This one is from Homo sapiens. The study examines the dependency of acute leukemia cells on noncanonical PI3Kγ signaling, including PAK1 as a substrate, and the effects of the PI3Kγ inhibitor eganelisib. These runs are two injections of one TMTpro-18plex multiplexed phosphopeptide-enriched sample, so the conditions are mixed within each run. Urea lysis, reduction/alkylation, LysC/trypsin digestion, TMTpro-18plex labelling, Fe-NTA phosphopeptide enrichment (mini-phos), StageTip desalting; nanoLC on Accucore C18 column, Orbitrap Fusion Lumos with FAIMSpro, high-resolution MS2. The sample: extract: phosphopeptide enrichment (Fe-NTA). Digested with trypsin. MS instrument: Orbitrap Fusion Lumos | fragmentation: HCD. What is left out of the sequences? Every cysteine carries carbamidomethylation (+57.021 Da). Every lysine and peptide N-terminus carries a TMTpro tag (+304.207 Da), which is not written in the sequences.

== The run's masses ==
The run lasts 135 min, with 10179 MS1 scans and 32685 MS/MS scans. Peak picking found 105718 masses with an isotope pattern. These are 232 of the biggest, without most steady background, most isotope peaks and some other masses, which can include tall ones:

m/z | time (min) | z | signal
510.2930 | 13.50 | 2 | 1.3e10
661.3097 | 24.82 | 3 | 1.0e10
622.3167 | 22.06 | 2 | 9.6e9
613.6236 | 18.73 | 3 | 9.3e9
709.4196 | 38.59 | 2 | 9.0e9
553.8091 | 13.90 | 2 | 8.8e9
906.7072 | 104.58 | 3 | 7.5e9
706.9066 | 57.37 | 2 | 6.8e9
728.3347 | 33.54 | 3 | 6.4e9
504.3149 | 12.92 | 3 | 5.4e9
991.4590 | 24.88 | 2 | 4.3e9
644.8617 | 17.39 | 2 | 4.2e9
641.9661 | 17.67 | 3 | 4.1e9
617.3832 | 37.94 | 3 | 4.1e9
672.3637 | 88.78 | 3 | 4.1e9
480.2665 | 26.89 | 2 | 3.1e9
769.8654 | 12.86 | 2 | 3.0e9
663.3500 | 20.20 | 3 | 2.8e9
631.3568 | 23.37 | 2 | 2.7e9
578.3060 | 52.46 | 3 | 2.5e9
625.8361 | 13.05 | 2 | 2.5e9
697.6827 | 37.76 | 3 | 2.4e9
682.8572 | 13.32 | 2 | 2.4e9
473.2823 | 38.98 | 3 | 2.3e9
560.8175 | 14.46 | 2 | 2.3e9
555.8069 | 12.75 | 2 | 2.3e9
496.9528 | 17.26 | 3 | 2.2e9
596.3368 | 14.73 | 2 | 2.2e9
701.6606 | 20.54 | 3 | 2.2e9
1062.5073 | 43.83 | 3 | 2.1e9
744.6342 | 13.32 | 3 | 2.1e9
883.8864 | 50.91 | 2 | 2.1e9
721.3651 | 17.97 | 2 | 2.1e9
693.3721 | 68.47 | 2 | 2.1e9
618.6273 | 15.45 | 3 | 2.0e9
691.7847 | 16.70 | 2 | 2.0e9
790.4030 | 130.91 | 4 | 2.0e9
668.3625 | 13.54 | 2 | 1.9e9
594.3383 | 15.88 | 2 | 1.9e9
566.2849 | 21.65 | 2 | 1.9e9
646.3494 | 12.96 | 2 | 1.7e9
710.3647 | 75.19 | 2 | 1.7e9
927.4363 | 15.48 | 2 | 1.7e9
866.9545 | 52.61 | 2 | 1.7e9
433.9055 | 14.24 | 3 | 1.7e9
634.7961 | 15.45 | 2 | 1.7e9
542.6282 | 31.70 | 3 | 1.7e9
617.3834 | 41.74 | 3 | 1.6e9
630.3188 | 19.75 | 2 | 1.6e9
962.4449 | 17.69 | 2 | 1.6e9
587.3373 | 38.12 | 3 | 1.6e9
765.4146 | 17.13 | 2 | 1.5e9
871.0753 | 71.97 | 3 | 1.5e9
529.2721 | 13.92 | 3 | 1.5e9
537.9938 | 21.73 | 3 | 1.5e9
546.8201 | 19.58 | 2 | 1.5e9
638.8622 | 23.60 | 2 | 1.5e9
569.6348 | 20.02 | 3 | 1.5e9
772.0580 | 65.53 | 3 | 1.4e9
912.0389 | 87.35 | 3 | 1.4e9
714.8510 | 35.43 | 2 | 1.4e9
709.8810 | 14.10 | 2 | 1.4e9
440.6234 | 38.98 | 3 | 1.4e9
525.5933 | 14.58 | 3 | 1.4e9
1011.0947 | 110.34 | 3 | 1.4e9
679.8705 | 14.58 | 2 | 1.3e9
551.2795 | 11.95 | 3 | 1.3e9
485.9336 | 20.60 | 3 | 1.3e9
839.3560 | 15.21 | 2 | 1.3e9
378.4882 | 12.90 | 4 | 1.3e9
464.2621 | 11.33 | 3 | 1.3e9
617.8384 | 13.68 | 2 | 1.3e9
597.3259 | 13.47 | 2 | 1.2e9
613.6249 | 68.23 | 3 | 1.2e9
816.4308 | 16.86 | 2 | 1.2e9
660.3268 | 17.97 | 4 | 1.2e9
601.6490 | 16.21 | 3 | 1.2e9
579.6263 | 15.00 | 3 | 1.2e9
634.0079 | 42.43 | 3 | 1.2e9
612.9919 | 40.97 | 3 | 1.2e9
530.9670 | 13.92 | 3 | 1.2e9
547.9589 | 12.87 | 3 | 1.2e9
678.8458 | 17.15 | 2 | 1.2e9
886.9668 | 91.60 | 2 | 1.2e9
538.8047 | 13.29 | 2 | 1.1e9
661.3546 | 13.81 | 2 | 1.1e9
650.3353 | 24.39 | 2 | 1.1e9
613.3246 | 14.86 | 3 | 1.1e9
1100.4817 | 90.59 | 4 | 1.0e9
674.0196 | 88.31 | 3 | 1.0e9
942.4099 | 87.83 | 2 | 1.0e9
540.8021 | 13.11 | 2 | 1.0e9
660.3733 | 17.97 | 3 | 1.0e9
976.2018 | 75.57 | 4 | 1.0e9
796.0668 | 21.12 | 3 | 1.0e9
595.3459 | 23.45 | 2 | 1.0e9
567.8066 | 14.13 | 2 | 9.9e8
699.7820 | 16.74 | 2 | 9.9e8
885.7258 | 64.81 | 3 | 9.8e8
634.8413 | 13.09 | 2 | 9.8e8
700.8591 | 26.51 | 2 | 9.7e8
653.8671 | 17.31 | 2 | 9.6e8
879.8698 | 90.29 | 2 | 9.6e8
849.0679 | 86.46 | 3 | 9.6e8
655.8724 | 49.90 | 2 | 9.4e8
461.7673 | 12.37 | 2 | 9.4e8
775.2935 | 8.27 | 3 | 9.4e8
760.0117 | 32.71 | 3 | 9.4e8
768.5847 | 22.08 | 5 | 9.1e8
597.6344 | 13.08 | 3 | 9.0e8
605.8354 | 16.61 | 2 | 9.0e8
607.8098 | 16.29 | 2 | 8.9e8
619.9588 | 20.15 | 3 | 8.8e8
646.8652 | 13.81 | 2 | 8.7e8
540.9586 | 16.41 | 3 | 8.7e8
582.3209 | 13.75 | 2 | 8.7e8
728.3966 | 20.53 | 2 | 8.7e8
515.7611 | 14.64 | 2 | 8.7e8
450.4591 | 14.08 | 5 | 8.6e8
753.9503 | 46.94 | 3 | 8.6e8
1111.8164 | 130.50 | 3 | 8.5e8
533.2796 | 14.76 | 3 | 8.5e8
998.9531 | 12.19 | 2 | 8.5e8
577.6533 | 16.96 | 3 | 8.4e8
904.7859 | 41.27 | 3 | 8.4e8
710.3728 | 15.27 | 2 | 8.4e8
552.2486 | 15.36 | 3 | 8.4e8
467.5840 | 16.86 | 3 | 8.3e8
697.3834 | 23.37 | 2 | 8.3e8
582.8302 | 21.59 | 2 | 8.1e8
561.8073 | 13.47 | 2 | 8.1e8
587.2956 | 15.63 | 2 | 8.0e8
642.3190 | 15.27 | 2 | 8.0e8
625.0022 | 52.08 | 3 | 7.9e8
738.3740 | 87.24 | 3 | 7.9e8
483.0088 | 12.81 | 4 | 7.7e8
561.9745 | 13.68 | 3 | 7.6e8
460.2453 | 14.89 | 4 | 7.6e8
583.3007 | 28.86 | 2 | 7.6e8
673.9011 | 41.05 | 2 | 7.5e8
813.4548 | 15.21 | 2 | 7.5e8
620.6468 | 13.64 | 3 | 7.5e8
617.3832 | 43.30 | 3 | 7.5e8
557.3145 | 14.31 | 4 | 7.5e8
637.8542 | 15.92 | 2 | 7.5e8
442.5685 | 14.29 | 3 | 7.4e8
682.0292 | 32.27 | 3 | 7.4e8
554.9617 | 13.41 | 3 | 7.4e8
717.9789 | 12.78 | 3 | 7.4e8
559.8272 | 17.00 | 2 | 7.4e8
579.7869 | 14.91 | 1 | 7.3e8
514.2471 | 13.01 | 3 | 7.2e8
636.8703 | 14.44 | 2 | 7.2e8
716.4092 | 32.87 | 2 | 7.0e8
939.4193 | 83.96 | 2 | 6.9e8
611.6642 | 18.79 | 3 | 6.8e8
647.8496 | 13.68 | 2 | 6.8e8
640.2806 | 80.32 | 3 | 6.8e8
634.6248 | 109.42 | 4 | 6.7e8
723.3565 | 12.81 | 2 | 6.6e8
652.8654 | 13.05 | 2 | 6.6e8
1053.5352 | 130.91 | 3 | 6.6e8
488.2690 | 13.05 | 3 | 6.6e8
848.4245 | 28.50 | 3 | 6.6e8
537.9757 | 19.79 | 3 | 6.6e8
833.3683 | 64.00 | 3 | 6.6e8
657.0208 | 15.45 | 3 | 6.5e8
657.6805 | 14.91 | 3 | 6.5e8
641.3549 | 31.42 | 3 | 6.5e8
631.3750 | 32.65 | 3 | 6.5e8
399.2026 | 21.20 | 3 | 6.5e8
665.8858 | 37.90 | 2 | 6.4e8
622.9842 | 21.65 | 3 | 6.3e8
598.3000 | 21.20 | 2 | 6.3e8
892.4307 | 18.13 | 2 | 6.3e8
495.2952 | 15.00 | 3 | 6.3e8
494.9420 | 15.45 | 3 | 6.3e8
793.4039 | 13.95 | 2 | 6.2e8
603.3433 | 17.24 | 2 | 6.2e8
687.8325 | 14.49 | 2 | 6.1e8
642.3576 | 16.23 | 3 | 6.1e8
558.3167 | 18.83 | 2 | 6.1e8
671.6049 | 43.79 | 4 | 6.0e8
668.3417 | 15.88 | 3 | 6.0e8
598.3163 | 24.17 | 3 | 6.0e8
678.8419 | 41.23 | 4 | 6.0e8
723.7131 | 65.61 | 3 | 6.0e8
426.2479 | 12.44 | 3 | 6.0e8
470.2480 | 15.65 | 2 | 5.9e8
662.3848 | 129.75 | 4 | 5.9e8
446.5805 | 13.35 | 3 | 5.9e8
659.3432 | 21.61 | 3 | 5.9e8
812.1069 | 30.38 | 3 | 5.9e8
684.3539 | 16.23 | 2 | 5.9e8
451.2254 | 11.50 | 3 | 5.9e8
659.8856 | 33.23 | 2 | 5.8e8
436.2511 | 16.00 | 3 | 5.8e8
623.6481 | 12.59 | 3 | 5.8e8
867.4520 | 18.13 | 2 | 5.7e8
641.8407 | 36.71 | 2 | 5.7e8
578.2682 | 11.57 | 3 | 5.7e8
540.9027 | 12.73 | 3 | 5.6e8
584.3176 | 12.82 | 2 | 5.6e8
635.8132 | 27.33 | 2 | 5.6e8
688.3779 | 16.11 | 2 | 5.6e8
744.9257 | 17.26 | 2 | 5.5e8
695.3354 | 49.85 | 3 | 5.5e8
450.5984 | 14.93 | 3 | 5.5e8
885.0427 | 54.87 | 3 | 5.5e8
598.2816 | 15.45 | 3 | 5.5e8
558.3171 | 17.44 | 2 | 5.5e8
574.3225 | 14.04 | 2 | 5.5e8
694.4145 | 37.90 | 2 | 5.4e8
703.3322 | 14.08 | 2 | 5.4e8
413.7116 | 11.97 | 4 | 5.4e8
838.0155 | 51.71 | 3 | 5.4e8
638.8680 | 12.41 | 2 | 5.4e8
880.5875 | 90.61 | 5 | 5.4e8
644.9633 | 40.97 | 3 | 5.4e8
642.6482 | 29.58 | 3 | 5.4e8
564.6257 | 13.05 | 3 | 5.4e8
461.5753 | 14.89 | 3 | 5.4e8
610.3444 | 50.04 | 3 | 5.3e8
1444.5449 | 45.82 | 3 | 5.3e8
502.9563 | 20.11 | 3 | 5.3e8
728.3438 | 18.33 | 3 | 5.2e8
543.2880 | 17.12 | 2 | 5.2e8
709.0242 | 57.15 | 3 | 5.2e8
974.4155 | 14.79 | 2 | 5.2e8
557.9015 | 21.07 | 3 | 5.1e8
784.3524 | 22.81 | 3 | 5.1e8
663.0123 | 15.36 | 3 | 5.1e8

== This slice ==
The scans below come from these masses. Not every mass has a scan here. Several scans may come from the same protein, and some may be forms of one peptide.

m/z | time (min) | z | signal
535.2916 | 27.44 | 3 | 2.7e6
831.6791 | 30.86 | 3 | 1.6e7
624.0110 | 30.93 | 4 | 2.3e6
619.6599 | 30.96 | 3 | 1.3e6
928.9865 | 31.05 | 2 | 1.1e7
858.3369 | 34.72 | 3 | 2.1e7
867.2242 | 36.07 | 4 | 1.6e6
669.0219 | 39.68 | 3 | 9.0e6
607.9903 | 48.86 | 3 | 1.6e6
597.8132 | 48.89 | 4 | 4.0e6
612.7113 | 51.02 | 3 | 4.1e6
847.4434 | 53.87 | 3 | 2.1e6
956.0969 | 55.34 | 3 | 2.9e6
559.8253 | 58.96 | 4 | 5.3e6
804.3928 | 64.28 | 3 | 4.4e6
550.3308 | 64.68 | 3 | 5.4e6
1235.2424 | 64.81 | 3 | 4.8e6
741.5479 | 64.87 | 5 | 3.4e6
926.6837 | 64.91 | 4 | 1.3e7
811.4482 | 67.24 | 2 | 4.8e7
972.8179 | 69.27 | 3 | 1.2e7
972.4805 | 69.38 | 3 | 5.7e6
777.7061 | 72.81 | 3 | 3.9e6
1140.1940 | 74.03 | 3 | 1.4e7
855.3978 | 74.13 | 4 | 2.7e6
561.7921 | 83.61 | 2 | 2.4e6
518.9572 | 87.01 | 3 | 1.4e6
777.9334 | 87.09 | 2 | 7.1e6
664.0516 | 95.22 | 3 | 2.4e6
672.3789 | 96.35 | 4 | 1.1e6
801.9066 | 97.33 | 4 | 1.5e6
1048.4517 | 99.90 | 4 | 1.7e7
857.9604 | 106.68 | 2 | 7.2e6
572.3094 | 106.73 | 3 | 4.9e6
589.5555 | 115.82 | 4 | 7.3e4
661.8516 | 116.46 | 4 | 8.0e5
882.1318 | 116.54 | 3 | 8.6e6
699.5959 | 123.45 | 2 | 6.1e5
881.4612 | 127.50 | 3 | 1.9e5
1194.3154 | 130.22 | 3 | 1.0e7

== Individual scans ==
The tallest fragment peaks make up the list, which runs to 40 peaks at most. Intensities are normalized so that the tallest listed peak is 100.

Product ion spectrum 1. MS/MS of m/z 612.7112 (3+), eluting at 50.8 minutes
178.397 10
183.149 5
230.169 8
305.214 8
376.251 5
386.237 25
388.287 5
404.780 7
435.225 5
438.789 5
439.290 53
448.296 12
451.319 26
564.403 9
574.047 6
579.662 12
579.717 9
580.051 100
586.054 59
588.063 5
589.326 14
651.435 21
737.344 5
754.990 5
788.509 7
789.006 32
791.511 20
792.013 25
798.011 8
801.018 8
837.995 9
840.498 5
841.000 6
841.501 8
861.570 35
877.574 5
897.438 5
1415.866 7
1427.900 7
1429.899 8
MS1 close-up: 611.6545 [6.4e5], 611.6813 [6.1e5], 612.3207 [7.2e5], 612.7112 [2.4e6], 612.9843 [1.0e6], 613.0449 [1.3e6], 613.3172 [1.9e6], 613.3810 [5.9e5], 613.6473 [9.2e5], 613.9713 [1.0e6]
Peak assignments: {"tag ion": 305.214, "b1": 376.251, "b2(2+)": 404.780, "b3-98(2+)": 439.290, "y1": 451.319, "y2": 564.403, "p-98(3+)": 580.051, "y3": 651.435, "y5": 861.570, "b3-98": 877.574}
Putative peptide: AKS[Phospho]PISLK
Probability: 99%

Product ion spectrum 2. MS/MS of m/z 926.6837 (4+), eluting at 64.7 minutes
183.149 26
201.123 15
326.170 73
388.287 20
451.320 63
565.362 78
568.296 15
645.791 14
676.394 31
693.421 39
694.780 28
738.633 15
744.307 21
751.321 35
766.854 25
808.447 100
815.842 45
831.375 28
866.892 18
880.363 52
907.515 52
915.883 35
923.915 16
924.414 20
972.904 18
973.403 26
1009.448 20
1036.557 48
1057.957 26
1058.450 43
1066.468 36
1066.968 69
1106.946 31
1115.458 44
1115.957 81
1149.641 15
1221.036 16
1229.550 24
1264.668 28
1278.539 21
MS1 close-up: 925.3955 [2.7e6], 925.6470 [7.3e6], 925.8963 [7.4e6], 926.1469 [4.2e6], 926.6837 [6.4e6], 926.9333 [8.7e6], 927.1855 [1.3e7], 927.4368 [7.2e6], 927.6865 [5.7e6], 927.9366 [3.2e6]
Peak assignments: {"internal PID": 326.170, "y1": 451.320, "y2": 565.362, "internal PIDIE": 568.296, "b8-98(2+)": 645.791, "y3-17": 676.394, "y3": 693.421, "b8(2+)": 694.780, "b9(2+)": 751.321, "b10-98(2+)": 766.854, "y4": 808.447, "b10(2+)": 815.842, "b11-98(2+)": 831.375, "b12-98(2+)": 866.892, "b11(2+)": 880.363, "y5": 907.515, "b12(2+)": 915.883, "b13-98(2+)": 923.915, "b13-98(2+) M+1": 924.414, "b13(2+)": 972.904, "b13(2+) M+1": 973.403, "b15-98(2+)": 1009.448, "y6": 1036.557, "b16-98(2+)": 1066.468, "b16-98(2+) M+1": 1066.968, "b16-17(2+)": 1106.946, "b16(2+)": 1115.458, "b16(2+) M+1": 1115.957, "y7": 1149.641, "y8": 1264.668}
Putative peptide: EREES[Phospho]EDELEEANGNNPIDIEVDQNK
Probability: 99%

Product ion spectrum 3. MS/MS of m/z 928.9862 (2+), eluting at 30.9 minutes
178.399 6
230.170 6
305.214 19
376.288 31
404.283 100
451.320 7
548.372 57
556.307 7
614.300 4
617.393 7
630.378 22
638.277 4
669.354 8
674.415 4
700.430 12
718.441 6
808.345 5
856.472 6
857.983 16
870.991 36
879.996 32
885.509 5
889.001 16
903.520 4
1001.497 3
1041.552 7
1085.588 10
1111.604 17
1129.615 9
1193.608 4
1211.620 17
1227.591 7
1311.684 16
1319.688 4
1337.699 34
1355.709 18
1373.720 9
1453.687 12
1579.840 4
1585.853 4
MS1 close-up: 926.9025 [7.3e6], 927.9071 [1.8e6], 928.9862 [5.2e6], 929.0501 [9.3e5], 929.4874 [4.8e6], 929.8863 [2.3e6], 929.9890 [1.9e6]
Peak assignments: {"tag ion": 305.214, "a1": 376.288, "b1": 404.283, "y1": 451.320, "y2": 548.372, "y8(2+)": 614.300, "y3-98": 617.393, "b3": 630.378, "internal PEPEGQ": 638.277, "y4-98": 718.441, "b5": 856.472, "p-98(2+)": 879.996, "y6-98": 903.520, "y6": 1001.497, "b7": 1041.552, "y8-98": 1129.615, "b9-98": 1211.620, "y8": 1227.591, "y10-98": 1355.709, "y10": 1453.687}
Putative peptide: VPEPEGQTS[Phospho]PK
Probability: 98%

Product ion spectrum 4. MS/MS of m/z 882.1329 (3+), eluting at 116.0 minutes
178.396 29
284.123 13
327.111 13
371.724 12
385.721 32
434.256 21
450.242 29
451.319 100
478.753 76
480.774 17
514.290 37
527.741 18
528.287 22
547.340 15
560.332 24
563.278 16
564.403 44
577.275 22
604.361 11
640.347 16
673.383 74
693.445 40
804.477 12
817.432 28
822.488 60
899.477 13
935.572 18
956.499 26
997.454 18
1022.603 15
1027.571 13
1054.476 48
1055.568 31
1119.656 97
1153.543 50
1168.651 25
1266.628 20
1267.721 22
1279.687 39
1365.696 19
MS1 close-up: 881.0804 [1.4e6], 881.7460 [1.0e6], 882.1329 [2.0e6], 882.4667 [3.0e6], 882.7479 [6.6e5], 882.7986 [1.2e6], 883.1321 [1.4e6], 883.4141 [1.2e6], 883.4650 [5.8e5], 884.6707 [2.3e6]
Peak assignments: {"internal PEG": 284.123, "b1": 434.256, "y1": 451.319, "b2": 547.340, "y7(2+)": 560.332, "y2": 564.403, "b3": 604.361, "y8(2+)": 640.347, "b4-98": 673.383, "y3": 693.445, "y4-18": 804.477, "y4": 822.488, "b6-98": 899.477, "y5": 935.572, "b7-98": 956.499, "b6": 997.454, "y6": 1022.603, "b7": 1054.476, "b8-98": 1055.568, "y7": 1119.656, "b8": 1153.543, "b9-98": 1168.651, "b9": 1266.628, "b10-98": 1267.721, "y8": 1279.687, "b10": 1365.696}
Putative peptide: ELGS[Phospho]PEGVLVCPSIEELK
Probability: 99%

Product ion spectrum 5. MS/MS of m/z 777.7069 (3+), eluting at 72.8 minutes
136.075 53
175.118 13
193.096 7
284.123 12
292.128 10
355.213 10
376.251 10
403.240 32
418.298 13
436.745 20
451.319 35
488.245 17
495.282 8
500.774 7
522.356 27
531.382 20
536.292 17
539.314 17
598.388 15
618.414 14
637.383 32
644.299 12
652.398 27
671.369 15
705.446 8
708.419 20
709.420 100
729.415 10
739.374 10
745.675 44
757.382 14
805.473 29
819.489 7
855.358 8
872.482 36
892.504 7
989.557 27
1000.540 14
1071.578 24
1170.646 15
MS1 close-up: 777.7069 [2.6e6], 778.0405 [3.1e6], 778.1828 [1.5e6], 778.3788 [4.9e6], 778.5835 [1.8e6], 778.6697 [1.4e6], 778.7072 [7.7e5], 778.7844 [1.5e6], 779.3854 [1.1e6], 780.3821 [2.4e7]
Peak assignments: {"y1": 175.118, "b1": 418.298, "y4": 488.245, "b2": 531.382, "b3": 618.414, "y6-98": 644.299, "b4": 705.446, "y7-98": 757.382, "b5": 819.489, "y7": 855.358}
Putative peptide: LLSSNEDDANILSS[Phospho]PTDR
Probability: 90%
Runners-up: LLSSNEDDANILS[Phospho]SPTDR (10%)
Same sequence; the site is what is uncertain.

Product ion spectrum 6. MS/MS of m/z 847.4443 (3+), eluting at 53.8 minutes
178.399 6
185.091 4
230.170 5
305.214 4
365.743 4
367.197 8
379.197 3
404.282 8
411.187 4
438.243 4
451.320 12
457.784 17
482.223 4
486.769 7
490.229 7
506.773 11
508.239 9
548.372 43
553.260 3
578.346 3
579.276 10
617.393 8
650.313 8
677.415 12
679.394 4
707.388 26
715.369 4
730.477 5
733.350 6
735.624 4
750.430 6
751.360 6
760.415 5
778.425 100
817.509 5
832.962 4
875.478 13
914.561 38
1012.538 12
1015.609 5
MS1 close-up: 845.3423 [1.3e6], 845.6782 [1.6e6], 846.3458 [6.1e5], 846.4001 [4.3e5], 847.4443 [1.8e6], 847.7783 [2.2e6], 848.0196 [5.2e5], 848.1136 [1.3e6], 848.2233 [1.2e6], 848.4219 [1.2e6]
Peak assignments: {"internal PS": 185.091, "tag ion": 305.214, "y4-98(2+)": 365.743, "internal PPPS": 379.197, "b1": 404.282, "internal PPSE": 411.187, "y1": 451.320, "y6-98(2+)": 457.784, "internal PPSEA": 482.223, "y6(2+)": 506.773, "internal PPPSE": 508.239, "y2": 548.372, "internal PPSEAA": 553.260, "b3": 578.346, "internal PPPSEA": 579.276, "y3-98": 617.393, "a4": 679.394, "b4": 707.388, "y3": 715.369, "y4-98": 730.477, "a5": 750.430, "b5-18": 760.415, "b5": 778.425, "y5-98": 817.509, "y14-98(2+)": 832.962, "b6": 875.478, "y6-98": 914.561, "y6": 1012.538, "y7-98": 1015.609}
Putative peptide: VSSEAPPPSEAATPSLS[Phospho]PK
Probability: 99%

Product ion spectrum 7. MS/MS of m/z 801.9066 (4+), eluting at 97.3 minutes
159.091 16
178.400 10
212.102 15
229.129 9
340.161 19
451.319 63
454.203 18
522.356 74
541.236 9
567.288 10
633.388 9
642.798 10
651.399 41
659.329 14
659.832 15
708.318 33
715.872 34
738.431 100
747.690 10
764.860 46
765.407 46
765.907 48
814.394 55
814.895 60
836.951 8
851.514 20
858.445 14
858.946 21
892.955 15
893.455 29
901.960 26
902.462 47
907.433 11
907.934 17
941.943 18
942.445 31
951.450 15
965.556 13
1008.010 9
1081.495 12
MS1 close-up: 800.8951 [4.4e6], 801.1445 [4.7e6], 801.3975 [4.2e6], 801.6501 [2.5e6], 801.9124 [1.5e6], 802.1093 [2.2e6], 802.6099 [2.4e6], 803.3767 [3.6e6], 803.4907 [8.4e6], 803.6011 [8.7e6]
Peak assignments: {"Imm-W": 159.091, "internal PN": 212.102, "internal PNQ": 340.161, "y1": 451.319, "internal PNQN": 454.203, "y2": 522.356, "internal PNQNL": 567.288, "y3-18": 633.388, "b8(2+)": 642.798, "y3": 651.399, "b9-98(2+)": 659.329, "b9-98(2+) M+1": 659.832, "b9(2+)": 708.318, "b10-98(2+)": 715.872, "y4": 738.431, "b10(2+)": 764.860, "b11-98(2+)": 765.407, "b11-98(2+) M+1": 765.907, "b11(2+)": 814.394, "b11(2+) M+1": 814.895, "y5": 851.514, "b12-98(2+)": 858.445, "b12-98(2+) M+1": 858.946, "b13-98(2+)": 901.960, "b5-98": 902.462, "b12(2+)": 907.433, "b12(2+) M+1": 907.934, "b13-18(2+)": 941.943, "b13-17(2+)": 942.445, "y6": 965.556}
Putative peptide: S[Phospho]QERDNLGMLVWSPNQNLSEAK
Probability: 99%

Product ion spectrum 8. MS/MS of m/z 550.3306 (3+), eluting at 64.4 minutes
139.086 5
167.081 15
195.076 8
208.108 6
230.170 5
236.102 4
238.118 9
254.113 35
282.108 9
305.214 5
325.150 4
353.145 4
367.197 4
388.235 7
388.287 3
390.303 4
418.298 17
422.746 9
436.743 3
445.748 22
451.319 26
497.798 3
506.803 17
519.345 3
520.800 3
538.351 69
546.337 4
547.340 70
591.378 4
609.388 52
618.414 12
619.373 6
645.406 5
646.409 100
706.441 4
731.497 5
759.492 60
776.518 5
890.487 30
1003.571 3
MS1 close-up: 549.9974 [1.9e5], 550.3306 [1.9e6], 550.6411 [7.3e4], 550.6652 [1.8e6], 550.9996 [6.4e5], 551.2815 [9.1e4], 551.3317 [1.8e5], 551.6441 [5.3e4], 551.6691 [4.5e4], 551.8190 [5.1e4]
Peak assignments: {"internal S[Dehydrated]P-28": 139.086, "internal S[Dehydrated]P": 167.081, "internal S[Dehydrated]PA": 238.118, "internal DS[Dehydrated]P": 282.108, "tag ion": 305.214, "internal S[Dehydrated]PAS": 325.150, "internal DS[Dehydrated]PA": 353.145, "y5(2+)": 388.235, "a1": 390.303, "b1": 418.298, "y6-18(2+)": 436.743, "y6(2+)": 445.748, "y1": 451.319, "a2": 519.345, "y2": 538.351, "b2": 547.340, "y3-18": 591.378, "y3": 609.388, "a3": 618.414, "b3": 646.409, "y4": 706.441, "a4": 731.497, "b4": 759.492, "y6": 890.487, "y7": 1003.571}
Putative peptide: IEVLDS[Dehydrated]PASK
Probability: 90%

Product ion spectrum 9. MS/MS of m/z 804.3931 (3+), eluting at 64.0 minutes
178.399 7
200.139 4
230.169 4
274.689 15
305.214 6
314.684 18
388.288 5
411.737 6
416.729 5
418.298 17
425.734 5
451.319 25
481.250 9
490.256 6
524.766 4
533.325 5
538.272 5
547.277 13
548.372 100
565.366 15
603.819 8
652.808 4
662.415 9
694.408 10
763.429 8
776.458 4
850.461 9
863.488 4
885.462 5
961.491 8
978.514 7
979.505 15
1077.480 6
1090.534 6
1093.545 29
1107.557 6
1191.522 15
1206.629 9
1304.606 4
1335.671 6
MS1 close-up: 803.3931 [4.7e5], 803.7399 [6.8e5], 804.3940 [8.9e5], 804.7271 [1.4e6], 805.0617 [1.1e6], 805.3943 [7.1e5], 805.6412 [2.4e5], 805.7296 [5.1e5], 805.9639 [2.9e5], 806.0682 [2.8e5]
Peak assignments: {"y2(2+)": 274.689, "tag ion": 305.214, "b1": 418.298, "y1": 451.319, "y6-17(2+)": 481.250, "y2": 548.372, "b2": 565.366, "y3": 662.415, "b3": 694.408, "b4-98": 763.429, "y4": 776.458, "b5-98": 850.461, "y5": 863.488, "y6-17": 961.491, "y6": 978.514, "b6-98": 979.505, "b6": 1077.480, "y7-17": 1090.534, "b7-98": 1093.545, "y7": 1107.557, "b7": 1191.522, "b8-98": 1206.629, "b8": 1304.606, "b9-98": 1335.671}
Putative peptide: LFES[Phospho]SENIEDSNNPK
Probability: 70%
Runners-up: LFESS[Phospho]ENIEDSNNPK (25%)
Same sequence; the site is what is uncertain.

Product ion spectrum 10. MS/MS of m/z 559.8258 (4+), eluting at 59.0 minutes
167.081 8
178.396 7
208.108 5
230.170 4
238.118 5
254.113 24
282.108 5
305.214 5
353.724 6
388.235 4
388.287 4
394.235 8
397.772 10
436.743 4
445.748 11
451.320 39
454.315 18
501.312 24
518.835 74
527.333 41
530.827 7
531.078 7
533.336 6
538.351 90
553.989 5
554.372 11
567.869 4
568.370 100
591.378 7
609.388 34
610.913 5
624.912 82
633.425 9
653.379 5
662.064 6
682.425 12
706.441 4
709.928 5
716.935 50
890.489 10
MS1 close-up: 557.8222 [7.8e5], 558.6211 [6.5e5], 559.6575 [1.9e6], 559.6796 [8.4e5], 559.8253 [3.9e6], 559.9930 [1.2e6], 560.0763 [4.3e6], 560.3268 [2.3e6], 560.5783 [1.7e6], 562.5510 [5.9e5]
Relative to scan 8, this peptide measures about 587.30 Da heavier. The peaks in common include scan 8's y1, y2, y3 and y4.
Peak assignments: {"tag ion": 305.214, "y4(2+)": 353.724, "y5-98(2+)": 388.235, "b2(2+)": 397.772, "y6-98(2+)": 445.748, "y1": 451.320, "b3(2+)": 454.315, "b4(2+)": 518.835, "y2": 538.351, "b5(2+)": 568.370, "y3-18": 591.378, "y3": 609.388, "b6(2+)": 624.912, "b7(2+)": 682.425, "y4": 706.441, "b8-98(2+)": 716.935, "y6-98": 890.489}
Putative peptide: GKIEVLDS[Phospho]PASK
Probability: 99%

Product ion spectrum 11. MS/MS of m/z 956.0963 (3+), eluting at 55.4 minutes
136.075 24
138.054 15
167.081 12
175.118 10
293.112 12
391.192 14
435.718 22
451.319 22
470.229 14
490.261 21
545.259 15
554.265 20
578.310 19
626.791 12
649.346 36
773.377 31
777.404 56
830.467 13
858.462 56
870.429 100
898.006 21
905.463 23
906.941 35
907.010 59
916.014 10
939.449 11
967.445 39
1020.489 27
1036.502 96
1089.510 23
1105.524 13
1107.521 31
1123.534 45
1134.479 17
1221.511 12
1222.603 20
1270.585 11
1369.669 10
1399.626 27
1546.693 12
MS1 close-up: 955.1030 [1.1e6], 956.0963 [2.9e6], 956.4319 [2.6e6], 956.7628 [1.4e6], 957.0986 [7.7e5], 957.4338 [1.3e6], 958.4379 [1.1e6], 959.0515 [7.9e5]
Peak assignments: {"Imm-Y": 136.075, "y1": 175.118, "internal YE": 293.112, "y3": 391.192, "y8(2+)": 435.718, "y9-98(2+)": 470.229, "y4": 490.261, "b3": 578.310, "b4": 649.346, "y7": 773.377, "b5": 777.404, "y8": 870.429, "b6": 905.463, "y9-98": 939.449, "b7": 1020.489, "y10-98": 1036.502, "b8-18": 1089.510, "b8": 1107.521, "y11-98": 1123.534, "y10": 1134.479, "y11": 1221.511, "y12-98": 1222.603, "b9": 1270.585, "y13-98": 1369.669, "b10": 1399.626, "b11": 1546.693}
Putative peptide: DASAQQDSYEFVSPS[Phospho]PPADVSER
Probability: 99%

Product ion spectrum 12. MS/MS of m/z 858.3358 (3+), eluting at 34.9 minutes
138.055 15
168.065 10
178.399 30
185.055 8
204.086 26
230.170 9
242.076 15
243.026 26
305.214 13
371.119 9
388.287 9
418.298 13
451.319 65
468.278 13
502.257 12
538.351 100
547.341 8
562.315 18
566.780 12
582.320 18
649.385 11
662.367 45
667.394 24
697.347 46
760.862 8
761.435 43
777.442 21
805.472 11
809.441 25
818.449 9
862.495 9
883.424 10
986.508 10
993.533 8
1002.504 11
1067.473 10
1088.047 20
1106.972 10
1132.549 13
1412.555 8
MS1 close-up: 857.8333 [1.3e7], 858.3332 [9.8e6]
Peak assignments: {"tag ion": 305.214, "y1": 451.319, "b1": 468.278, "y2": 538.351, "b2": 582.320, "y3-18": 649.385, "y3": 667.394, "b3": 697.347, "b4": 883.424, "b6-98": 1067.473, "b9-98": 1412.555}
Putative peptide: YNDWS[Phospho]DDDDDS[Phospho]NESK
Probability: 99%

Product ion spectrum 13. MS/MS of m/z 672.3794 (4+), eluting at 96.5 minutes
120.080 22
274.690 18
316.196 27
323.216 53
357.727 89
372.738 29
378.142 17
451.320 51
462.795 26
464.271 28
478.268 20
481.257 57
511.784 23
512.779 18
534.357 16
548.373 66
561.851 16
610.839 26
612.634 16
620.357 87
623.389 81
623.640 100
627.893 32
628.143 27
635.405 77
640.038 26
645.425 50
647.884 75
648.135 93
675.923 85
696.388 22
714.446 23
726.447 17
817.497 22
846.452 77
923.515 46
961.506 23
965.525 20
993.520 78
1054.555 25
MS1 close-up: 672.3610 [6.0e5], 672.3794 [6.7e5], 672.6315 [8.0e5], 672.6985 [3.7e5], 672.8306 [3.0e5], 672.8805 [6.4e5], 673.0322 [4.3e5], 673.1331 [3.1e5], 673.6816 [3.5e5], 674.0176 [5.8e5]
Peak assignments: {"b3-98(2+)": 316.196, "b4-98(2+)": 372.738, "y1": 451.320, "b5(2+)": 478.268, "b6-98(2+)": 512.779, "y4(2+)": 534.357, "y3": 635.405, "p-98(4+)": 647.884, "p-98(4+) M+1": 648.135, "y6(2+)": 675.923, "y7(2+)": 726.447, "y9-98(2+)": 817.497, "y12-17(2+)": 1054.555}
Putative peptide: RTS[Phospho]IIS[Phospho]LTPWKPSK
Probability: 75%
Runners-up: RT[Phospho]SIIS[Phospho]LTPWKPSK (20%)
Same sequence; the site is what is uncertain.

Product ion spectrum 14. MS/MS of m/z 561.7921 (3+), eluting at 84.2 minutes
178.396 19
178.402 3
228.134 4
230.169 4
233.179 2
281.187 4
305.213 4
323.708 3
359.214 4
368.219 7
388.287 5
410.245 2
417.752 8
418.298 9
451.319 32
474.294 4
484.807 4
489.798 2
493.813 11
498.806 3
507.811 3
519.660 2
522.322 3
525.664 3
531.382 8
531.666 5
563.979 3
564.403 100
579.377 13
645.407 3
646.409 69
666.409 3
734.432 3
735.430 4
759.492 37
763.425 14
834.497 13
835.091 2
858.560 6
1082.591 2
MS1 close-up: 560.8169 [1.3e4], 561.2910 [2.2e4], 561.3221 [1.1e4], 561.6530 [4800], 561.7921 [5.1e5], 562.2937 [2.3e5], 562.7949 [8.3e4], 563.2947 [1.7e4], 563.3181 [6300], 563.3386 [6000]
Peak assignments: no ion series assigned
Putative peptide: unknown

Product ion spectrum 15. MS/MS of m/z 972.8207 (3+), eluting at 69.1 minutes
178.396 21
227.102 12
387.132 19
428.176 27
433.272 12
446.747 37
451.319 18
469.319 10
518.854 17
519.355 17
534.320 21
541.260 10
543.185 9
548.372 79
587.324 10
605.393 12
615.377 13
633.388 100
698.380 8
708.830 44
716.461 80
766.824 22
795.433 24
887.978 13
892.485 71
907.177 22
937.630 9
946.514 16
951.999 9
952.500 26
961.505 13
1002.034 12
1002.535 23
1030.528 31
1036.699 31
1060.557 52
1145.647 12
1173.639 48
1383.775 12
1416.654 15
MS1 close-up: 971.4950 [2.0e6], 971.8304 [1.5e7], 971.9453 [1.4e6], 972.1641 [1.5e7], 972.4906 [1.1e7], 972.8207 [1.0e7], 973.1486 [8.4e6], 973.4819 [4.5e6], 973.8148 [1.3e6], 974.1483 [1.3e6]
Peak assignments: {"internal PE": 227.102, "internal PEC": 387.132, "internal PSEN": 428.176, "b1": 433.272, "y5(2+)": 446.747, "y1": 451.319, "b2": 534.320, "internal PSENI": 541.260, "a3": 605.393, "b3-18": 615.377, "b3": 633.388, "y3": 698.380, "y10(2+)": 766.824, "y4": 795.433, "y5": 892.485, "b6": 946.514, "y6-98": 961.505, "b7": 1060.557, "a8": 1145.647, "b8": 1173.639, "b10": 1383.775}
Putative peptide: QTVPSENIPLPECSS[Phospho]PPSCK with an M+1 precursor
Probability: 85%
Runners-up: QTVPSENIPLPECS[Phospho]SPPSCK with an M+1 precursor (5%)
Same sequence; the site is what is uncertain.

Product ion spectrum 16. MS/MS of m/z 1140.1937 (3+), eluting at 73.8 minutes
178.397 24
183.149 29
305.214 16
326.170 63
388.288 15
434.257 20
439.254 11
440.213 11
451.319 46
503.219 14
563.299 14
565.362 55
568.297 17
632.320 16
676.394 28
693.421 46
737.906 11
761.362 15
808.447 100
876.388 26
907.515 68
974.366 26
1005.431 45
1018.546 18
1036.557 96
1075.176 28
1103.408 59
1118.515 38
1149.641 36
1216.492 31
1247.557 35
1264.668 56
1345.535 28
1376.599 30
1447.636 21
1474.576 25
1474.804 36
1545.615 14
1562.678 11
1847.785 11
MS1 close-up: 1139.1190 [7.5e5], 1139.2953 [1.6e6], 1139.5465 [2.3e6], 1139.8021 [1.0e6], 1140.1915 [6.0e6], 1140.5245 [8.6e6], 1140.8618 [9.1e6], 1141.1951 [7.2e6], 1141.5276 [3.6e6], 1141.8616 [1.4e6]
Relative to scan 2, this peptide measures about 285.15 Da lighter. Shared peaks include scan 2's y1, y2, y3, y4, y5, y6, y7 and y8.
Peak assignments: {"tag ion": 305.214, "internal PID": 326.170, "b1": 434.257, "internal PIDI": 439.254, "internal NPID": 440.213, "y1": 451.319, "b2": 563.299, "y2": 565.362, "internal PIDIE": 568.297, "b3-98": 632.320, "y3-17": 676.394, "y3": 693.421, "y10(2+)": 737.906, "b4-98": 761.362, "y4": 808.447, "b5-98": 876.388, "y5": 907.515, "b5": 974.366, "b6-98": 1005.431, "y6-18": 1018.546, "y6": 1036.557, "b6": 1103.408, "b7-98": 1118.515, "y7": 1149.641, "b7": 1216.492, "b8-98": 1247.557, "y8": 1264.668, "b8": 1345.535, "b9-98": 1376.599, "b10-98": 1447.636, "b9": 1474.576, "y10": 1474.804, "b10": 1545.615}
Putative peptide: EES[Phospho]EDELEEANGNNPIDIEVDQNK
Probability: 99%

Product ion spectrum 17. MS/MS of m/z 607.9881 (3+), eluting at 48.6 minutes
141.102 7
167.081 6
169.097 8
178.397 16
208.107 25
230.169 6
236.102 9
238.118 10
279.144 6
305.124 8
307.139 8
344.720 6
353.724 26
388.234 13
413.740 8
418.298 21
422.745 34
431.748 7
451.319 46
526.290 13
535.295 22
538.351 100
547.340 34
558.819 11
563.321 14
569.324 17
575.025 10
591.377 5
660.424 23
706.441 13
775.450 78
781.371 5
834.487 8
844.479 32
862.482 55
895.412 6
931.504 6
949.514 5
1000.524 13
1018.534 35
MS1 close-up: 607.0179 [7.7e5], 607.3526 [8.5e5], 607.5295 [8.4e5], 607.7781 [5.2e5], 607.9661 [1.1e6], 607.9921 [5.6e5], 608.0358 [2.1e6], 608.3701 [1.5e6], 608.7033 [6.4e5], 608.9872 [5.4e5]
Peak assignments: {"internal PA-28": 141.102, "internal PA": 169.097, "y4-18(2+)": 344.720, "y4(2+)": 353.724, "y5-98(2+)": 388.234, "b1": 418.298, "y6-98(2+)": 431.748, "y1": 451.319, "y2": 538.351, "b2": 547.340, "y3-18": 591.377, "b3": 660.424, "y4": 706.441, "b4": 775.450, "a5": 834.487, "b5-18": 844.479, "b5": 862.482, "b6-18": 931.504, "b6": 949.514, "b7-98": 1018.534}
Putative peptide: IELDSSS[Phospho]PASK
Probability: 95%

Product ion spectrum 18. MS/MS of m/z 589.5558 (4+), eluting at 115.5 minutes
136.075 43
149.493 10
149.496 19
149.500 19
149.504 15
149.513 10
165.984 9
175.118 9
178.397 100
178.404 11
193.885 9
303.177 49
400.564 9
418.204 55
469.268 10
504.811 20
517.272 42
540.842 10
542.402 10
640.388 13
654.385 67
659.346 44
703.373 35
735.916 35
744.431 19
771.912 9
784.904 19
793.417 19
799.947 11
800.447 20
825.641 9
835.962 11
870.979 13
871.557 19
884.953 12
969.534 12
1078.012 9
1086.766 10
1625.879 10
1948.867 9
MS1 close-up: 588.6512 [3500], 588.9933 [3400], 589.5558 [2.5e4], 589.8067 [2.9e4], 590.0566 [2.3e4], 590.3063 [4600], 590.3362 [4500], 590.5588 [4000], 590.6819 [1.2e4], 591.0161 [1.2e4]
Peak assignments: {"Imm-Y": 136.075, "y1": 175.118, "y3": 303.177, "y4": 418.204, "b7-98(2+)": 504.811, "y5": 517.272, "b10-98(2+)": 654.385, "y7": 659.346, "b10(2+)": 703.373, "b11-98(2+)": 735.916, "b11(2+)": 784.904, "b12-98(2+)": 799.947, "b12-98(2+) M+1": 800.447, "b14-98(2+)": 870.979, "b6-98": 871.557, "y17-98(2+)": 884.953, "b6": 969.534}
Putative peptide: LAS[Phospho]TLVHLGEYQAAVDGAR
Probability: 70%
Runners-up: LAST[Phospho]LVHLGEYQAAVDGAR (25%)
Same sequence; the site is what is uncertain.

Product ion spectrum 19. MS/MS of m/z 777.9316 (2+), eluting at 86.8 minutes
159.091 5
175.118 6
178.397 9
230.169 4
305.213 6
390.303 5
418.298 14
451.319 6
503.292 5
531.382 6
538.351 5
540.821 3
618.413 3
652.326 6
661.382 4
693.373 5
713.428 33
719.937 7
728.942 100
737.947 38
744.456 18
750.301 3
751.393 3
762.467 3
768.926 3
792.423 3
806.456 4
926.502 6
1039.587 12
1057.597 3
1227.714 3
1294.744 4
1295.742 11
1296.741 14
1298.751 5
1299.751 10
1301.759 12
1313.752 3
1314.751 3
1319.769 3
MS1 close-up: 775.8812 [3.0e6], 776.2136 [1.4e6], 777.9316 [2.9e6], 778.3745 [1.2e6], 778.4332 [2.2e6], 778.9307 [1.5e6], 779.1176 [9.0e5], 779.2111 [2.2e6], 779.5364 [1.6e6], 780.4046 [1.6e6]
Peak assignments: {"y1": 175.118, "tag ion": 305.213, "a1": 390.303, "b1": 418.298, "y5": 503.292, "b2": 531.382, "b3": 618.413, "y7": 713.428, "p-98(2+)": 728.942, "b5-98": 744.456, "p-18(2+)": 768.926, "y10-98": 926.502, "y11-98": 1039.587}
Putative peptide: IISGS[Phospho]PLGSLAR
Probability: 98%

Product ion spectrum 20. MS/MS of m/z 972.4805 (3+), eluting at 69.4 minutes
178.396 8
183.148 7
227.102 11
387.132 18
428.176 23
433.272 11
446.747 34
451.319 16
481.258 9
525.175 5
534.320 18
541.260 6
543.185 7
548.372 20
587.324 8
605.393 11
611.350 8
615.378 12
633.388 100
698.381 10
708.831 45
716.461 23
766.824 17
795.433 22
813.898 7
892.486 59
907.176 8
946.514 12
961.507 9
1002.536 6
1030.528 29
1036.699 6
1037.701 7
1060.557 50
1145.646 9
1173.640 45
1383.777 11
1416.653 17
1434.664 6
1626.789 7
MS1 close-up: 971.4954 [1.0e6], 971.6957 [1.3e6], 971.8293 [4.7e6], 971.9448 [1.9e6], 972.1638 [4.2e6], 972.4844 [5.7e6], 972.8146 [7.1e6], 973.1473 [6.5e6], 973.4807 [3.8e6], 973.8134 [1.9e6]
Peak assignments: {"internal PE": 227.102, "internal PEC": 387.132, "internal PSEN": 428.176, "b1": 433.272, "y5(2+)": 446.747, "y1": 451.319, "y6-98(2+)": 481.258, "b2": 534.320, "internal PSENI": 541.260, "a3": 605.393, "y2": 611.350, "b3-18": 615.378, "b3": 633.388, "y3": 698.381, "y10(2+)": 766.824, "y4": 795.433, "y5": 892.486, "b6": 946.514, "y6-98": 961.507, "b7": 1060.557, "a8": 1145.646, "b8": 1173.640, "b10": 1383.777, "y10-98": 1434.664}
Putative peptide: QTVPSENIPLPECSS[Phospho]PPSCK
Probability: 95%

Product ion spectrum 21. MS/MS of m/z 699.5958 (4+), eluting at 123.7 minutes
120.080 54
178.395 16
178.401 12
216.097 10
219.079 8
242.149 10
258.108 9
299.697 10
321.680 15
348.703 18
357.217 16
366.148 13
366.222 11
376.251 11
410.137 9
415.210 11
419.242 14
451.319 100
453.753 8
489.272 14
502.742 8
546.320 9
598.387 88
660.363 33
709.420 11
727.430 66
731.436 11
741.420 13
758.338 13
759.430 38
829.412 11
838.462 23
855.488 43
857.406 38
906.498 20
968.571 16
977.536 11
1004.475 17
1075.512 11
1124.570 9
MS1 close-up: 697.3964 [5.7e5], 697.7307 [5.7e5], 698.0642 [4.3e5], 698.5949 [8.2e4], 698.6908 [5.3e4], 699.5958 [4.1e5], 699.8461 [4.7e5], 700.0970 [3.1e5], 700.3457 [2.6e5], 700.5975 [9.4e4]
Peak assignments: {"Imm-F": 120.080, "internal QS": 216.097, "internal AM[Oxidation]": 219.079, "internal QI": 242.149, "internal QE": 258.108, "y2(2+)": 299.697, "internal FAM[Oxidation]": 366.148, "b1": 376.251, "internal M[Oxidation]FD": 410.137, "y4-18(2+)": 419.242, "y1": 451.319, "b3-98": 546.320, "y2": 598.387, "b4-98": 660.363, "y3-18": 709.420, "y3": 727.430, "b4": 758.338, "b5-98": 759.430, "a5": 829.412, "y4-17": 838.462, "y4": 855.488, "b5": 857.406, "b6-98": 906.498, "y5": 968.571, "b7-98": 977.536, "b6": 1004.475, "b7": 1075.512, "b8-98": 1124.570}
Putative peptide: ATS[Phospho]NVFAM[Oxidation]FDQSQIQEFK
Probability: 65%
Runners-up: AT[Phospho]SNVFAM[Oxidation]FDQSQIQEFK (35%)
Same sequence; the site is what is uncertain.

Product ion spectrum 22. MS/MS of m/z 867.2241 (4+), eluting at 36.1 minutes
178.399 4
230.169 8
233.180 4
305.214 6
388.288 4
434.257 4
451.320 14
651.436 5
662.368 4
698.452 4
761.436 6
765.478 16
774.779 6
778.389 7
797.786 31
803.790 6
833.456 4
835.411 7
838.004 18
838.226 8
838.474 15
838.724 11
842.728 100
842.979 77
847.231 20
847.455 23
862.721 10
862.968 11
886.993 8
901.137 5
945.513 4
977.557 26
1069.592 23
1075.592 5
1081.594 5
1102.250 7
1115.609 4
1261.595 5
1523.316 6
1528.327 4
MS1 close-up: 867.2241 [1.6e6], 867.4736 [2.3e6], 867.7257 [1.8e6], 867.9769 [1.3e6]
Peak assignments: {"tag ion": 305.214, "b1": 434.257, "y1": 451.320, "y3": 651.436, "y4": 765.478, "b13(3+)": 774.779, "b4": 778.389, "b5": 835.411, "y10-98(2+)": 838.004, "y9(2+)": 838.474, "p-98(4+)": 842.728, "p-98(4+) M+1": 842.979, "b10(2+)": 847.455, "p-18(4+)": 862.721, "p-17(4+)": 862.968, "y10(2+)": 886.993, "b16(3+)": 901.137, "b12(2+)": 945.513, "y6": 977.557, "b9": 1261.595}
Putative peptide: EETNGPSNQKPVKS[Phospho]PDNSIK
Probability: 99%

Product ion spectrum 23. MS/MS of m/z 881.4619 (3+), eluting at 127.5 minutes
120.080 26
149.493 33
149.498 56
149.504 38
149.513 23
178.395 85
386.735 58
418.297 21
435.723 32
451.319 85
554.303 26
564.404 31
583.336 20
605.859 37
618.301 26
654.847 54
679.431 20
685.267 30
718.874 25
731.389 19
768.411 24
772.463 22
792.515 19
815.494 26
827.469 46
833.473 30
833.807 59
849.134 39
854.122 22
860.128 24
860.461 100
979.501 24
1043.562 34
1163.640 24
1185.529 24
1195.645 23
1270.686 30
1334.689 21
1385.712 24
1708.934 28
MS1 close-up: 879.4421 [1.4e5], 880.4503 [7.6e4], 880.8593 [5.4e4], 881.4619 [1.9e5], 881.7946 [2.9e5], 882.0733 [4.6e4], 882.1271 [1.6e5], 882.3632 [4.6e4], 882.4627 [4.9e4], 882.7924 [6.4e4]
Peak assignments: {"Imm-F": 120.080, "b4-98(2+)": 386.735, "b1": 418.297, "b4(2+)": 435.723, "y5-64": 554.303, "b8-98(2+)": 605.859, "y5": 618.301, "b8(2+)": 654.847, "b9(2+)": 718.874, "y6": 731.389, "b10(2+)": 768.411, "b4-98": 772.463, "p-64(3+)": 860.128, "y8": 979.501, "y9-64": 1043.562, "y11-64": 1270.686, "y11": 1334.689, "y12-64": 1385.712, "y15-64": 1708.934}
Putative peptide: IERS[Phospho]PLLDQVQTFLPQM[Oxidation]AR
Probability: 90%

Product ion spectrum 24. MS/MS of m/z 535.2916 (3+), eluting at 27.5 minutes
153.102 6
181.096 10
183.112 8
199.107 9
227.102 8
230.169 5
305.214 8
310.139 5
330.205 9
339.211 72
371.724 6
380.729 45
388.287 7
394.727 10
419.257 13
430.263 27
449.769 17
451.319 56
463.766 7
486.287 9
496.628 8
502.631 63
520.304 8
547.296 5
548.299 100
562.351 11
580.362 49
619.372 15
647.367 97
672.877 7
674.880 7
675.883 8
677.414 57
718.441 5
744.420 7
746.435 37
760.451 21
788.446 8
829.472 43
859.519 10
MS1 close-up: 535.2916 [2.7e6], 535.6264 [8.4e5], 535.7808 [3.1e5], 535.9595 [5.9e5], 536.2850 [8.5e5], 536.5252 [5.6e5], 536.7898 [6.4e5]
Peak assignments: {"internal PE-28": 199.107, "internal PE": 227.102, "tag ion": 305.214, "y3-18(2+)": 330.205, "y3(2+)": 339.211, "y4-98(2+)": 380.729, "b1": 419.257, "y5-98(2+)": 430.263, "y1": 451.319, "p-98(3+)": 502.631, "a2": 520.304, "b2": 548.299, "y2-18": 562.351, "y2": 580.362, "a3": 619.372, "b3": 647.367, "y3": 677.414, "a4": 718.441, "b4": 746.435, "y4-98": 760.451, "b5-98": 829.472, "y5-98": 859.519}
Putative peptide: NEVVT[Phospho]PEK
Probability: 99%

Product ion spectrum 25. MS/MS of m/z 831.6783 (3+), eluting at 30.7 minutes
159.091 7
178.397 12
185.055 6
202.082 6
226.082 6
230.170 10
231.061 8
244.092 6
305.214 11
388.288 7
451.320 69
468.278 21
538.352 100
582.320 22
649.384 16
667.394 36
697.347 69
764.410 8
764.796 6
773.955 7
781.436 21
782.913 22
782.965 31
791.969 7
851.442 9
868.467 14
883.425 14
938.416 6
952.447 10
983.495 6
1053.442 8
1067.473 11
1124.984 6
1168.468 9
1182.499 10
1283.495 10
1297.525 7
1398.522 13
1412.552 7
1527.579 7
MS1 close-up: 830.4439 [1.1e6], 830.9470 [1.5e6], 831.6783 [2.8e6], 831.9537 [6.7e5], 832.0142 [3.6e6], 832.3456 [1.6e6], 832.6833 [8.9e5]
Against scan 12, this peptide measures about 79.97 Da lighter. Recurring here: that scan's b1, b2, b3, b4, y1, y2 and y3.
Peak assignments: {"Imm-W": 159.091, "internal SN": 202.082, "internal NE-18": 226.082, "internal DD": 231.061, "internal NE": 244.092, "tag ion": 305.214, "y1": 451.320, "b1": 468.278, "y2": 538.352, "b2": 582.320, "y3-18": 649.384, "y3": 667.394, "b3": 697.347, "y4-17": 764.410, "y4": 781.436, "y5-17": 851.442, "y5": 868.467, "b4": 883.425, "b5-98": 952.447, "y6": 983.495, "b6-98": 1067.473, "b7-98": 1182.499, "b8-98": 1297.525, "b9-98": 1412.552, "b10-98": 1527.579}
Putative peptide: YNDWS[Phospho]DDDDDSNESK
Probability: 99%

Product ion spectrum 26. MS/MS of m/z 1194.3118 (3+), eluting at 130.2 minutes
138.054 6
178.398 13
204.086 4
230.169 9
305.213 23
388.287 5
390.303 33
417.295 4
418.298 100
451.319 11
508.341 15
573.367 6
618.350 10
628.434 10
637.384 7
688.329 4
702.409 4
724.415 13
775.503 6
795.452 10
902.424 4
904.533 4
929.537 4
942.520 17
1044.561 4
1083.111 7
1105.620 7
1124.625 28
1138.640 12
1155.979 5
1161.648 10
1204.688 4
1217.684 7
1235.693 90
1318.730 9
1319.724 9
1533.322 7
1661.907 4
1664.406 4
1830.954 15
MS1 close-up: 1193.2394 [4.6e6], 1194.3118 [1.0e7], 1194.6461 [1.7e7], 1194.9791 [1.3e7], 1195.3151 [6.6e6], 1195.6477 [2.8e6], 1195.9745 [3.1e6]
Peak assignments: {"tag ion": 305.213, "a1": 390.303, "b1": 418.298, "y1": 451.319, "y2": 508.341, "y9(2+)": 618.350, "b3": 628.434, "y3": 637.384, "internal PLFNTD": 688.329, "y4": 724.415, "b4": 775.503, "y5": 795.452, "y12-98(2+)": 904.533, "y6": 942.520, "b14(2+)": 1083.111, "b7": 1105.620, "b15-98(2+)": 1124.625, "y8": 1138.640, "p-98(3+)": 1161.648, "b8": 1204.688, "y9-18": 1217.684, "y9": 1235.693, "y10-98": 1318.730, "b9": 1319.724, "y23-98(2+)": 1533.322}
Putative peptide: IPLFNTDVDNLEGKT[Phospho]PPVFASEGK
Probability: 99%

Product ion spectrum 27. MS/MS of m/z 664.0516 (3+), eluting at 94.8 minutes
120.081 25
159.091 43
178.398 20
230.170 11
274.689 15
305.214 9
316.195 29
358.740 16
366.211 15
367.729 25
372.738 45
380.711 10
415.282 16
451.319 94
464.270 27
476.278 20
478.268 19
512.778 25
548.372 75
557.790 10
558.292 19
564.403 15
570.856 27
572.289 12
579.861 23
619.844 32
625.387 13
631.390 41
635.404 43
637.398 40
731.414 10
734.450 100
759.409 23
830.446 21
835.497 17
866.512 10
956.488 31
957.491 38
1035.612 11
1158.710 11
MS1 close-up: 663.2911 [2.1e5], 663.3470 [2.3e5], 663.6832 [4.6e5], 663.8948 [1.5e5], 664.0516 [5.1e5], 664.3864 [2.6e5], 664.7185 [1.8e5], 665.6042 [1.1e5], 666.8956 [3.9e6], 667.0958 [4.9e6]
Peak assignments: {"Imm-W": 159.091, "tag ion": 305.214, "b3-98(2+)": 316.195, "y3(2+)": 367.729, "b4-98(2+)": 372.738, "y1": 451.319, "b5(2+)": 478.268, "b6-18(2+)": 512.778, "b8-98(2+)": 579.861, "b8-18(2+)": 619.844, "y8(2+)": 631.390, "y2": 637.398, "y3": 734.450, "y4": 835.497, "y6": 1035.612, "b8-98": 1158.710}
Putative peptide: RTS[Phospho]IISLTPWK
Probability: 90%
Runners-up: RT[Phospho]SIISLTPWK (10%)
Same sequence; the site is what is uncertain.

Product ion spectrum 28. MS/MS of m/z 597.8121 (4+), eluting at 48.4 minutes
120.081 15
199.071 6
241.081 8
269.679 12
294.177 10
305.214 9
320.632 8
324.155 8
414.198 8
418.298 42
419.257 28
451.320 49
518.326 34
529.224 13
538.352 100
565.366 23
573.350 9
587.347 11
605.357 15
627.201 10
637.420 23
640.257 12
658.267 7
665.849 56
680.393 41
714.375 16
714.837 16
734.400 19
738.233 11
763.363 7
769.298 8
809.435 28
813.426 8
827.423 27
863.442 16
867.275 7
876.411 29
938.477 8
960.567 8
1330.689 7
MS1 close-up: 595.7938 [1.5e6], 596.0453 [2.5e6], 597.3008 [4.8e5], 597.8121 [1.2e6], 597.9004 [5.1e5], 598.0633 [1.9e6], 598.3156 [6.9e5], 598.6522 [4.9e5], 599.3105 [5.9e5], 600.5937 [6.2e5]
Peak assignments: {"y2(2+)": 269.679, "tag ion": 305.214, "internal PPE": 324.155, "b1": 419.257, "y1": 451.320, "b2": 518.326, "y2": 538.352, "b3-18": 587.347, "b3": 605.357, "y3": 637.420, "b9-98(2+)": 665.849, "b10-98(2+)": 714.375, "b9(2+)": 714.837, "b4": 734.400, "b10(2+)": 763.363, "b12-98(2+)": 827.423, "b5": 863.442, "b12(2+)": 876.411, "y6": 960.567, "b9-98": 1330.689}
Putative peptide: NVSEELDRT[Phospho]PPEVSK
Probability: 99%

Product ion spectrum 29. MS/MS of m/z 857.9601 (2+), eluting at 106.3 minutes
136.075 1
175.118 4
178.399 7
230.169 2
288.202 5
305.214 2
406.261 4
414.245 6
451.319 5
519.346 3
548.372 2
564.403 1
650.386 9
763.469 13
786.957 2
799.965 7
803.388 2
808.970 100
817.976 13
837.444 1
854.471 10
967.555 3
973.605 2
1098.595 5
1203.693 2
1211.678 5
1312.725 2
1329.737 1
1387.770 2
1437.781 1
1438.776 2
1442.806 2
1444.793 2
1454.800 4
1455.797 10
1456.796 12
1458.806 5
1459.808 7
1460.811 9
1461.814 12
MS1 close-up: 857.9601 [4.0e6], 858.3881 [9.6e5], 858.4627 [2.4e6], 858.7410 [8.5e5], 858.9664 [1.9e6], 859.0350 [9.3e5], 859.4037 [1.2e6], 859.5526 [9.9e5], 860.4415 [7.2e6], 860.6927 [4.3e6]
Peak assignments: {"y1": 175.118, "y2": 288.202, "tag ion": 305.214, "b1": 406.261, "y4-98": 414.245, "b2": 519.346, "b3": 650.386, "b4": 763.469, "p-98(2+)": 808.970, "y8-98": 854.471, "y9-98": 967.555, "b6": 973.605, "y10-98": 1098.595, "b8": 1203.693, "y11-98": 1211.678, "b10-98": 1329.737}
Putative peptide: TLMLPLTEGS[Phospho]LR
Probability: 99%

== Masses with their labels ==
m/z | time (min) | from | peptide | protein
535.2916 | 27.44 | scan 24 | NEVVT[Phospho]PEK | BARD1
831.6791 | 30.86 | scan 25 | YNDWS[Phospho]DDDDDSNESK | ARMCX3
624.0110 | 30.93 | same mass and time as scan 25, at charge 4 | YNDWS[Phospho]DDDDDSNESK | ARMCX3
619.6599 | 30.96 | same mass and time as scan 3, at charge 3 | VPEPEGQTS[Phospho]PK | PAN2
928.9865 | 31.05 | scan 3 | VPEPEGQTS[Phospho]PK | PAN2
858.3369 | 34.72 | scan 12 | YNDWS[Phospho]DDDDDS[Phospho]NESK | ARMCX3
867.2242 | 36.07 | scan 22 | EETNGPSNQKPVKS[Phospho]PDNSIK | RCOR1
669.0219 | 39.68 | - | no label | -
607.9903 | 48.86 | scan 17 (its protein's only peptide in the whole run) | IELDSSS[Phospho]PASK | CINP (rests on one peptide)
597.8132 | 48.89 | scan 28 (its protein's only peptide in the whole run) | NVSEELDRT[Phospho]PPEVSK | SF3B3 (rests on one peptide)
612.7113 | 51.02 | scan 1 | AKS[Phospho]PISLK | CARD11
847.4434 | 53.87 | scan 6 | VSSEAPPPSEAATPSLS[Phospho]PK | BAHCC1
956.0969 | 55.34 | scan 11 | DASAQQDSYEFVSPS[Phospho]PPADVSER | BARD1
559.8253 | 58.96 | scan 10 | GKIEVLDS[Phospho]PASK | NOPCHAP1
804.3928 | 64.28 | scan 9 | LFES[Phospho]SENIEDSNNPK (site uncertain) | EVI2B
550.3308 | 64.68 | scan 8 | IEVLDS[Dehydrated]PASK | NOPCHAP1
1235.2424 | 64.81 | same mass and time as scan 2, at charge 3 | EREES[Phospho]EDELEEANGNNPIDIEVDQNK | RCOR1
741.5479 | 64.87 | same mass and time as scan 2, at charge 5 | EREES[Phospho]EDELEEANGNNPIDIEVDQNK | RCOR1
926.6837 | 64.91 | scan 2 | EREES[Phospho]EDELEEANGNNPIDIEVDQNK | RCOR1
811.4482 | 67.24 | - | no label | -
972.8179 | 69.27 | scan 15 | QTVPSENIPLPECSS[Phospho]PPSCK with an M+1 precursor (site uncertain) | BARD1
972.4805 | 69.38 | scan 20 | QTVPSENIPLPECSS[Phospho]PPSCK | BARD1
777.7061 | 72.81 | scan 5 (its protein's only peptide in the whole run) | LLSSNEDDANILSS[Phospho]PTDR (site uncertain) | MED24 (rests on one peptide)
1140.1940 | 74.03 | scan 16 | EES[Phospho]EDELEEANGNNPIDIEVDQNK | RCOR1
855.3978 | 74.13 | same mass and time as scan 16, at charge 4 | EES[Phospho]EDELEEANGNNPIDIEVDQNK | RCOR1
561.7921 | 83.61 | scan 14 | no label | -
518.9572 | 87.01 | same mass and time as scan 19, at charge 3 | IISGS[Phospho]PLGSLAR | CARD11
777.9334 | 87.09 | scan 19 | IISGS[Phospho]PLGSLAR | CARD11
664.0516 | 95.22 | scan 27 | RTS[Phospho]IISLTPWK (site uncertain) | EVI2B
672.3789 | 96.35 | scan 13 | RTS[Phospho]IIS[Phospho]LTPWKPSK (site uncertain) | EVI2B
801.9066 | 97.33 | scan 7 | S[Phospho]QERDNLGMLVWSPNQNLSEAK | RCOR1
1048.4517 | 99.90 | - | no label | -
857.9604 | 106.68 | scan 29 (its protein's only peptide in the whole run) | TLMLPLTEGS[Phospho]LR | MIGA2 (rests on one peptide)
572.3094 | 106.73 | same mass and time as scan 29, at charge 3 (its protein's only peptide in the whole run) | TLMLPLTEGS[Phospho]LR | MIGA2 (rests on one peptide)
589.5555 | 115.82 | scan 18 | LAS[Phospho]TLVHLGEYQAAVDGAR (site uncertain) | CLTC
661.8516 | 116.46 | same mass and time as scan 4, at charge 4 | ELGS[Phospho]PEGVLVCPSIEELK | PAN2
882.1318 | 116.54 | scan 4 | ELGS[Phospho]PEGVLVCPSIEELK | PAN2
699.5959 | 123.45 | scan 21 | ATS[Phospho]NVFAM[Oxidation]FDQSQIQEFK (site uncertain) | MYL12A (or a close relative)
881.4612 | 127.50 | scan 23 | IERS[Phospho]PLLDQVQTFLPQM[Oxidation]AR | NOPCHAP1
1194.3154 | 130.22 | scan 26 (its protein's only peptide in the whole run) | IPLFNTDVDNLEGKT[Phospho]PPVFASEGK | PUS7 (rests on one peptide)

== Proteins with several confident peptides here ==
- Scans 1 and 19: 2 peptides of Caspase recruitment domain-containing protein 11 (CARD11, Q9BXL7). These scans cover residues 510-517 and 921-932 of its 1154 residues.
- Scans 2, 7, 16 and 22: 4 peptides of REST corepressor 1 (RCOR1, Q9UKL0). These scans cover residues 127-148, 256-281 and 447-466 of its 485 residues.
- Scans 3 and 4: 2 peptides of PAN2-PAN3 deadenylation complex catalytic subunit PAN2 (PAN2, Q504Q3). These scans cover residues 788-805 and 1181-1191 of its 1202 residues.
- Scans 8, 10 and 23: 3 peptides of NOP protein chaperone 1 (NOPCHAP1, Q8N5I9). These scans cover residues 63-81 and 171-182 of its 185 residues.
- Scans 9, 13 and 27: 3 peptides of Protein EVI2B (EVI2B, P34910). These scans cover residues 266-279 and 291-305 of its 448 residues.
- Scans 11, 15, 20 and 24: 3 peptides of BRCA1-associated RING domain protein 1 (BARD1, Q99728). These scans cover residues 172-194, 295-302 and 350-369 of its 777 residues.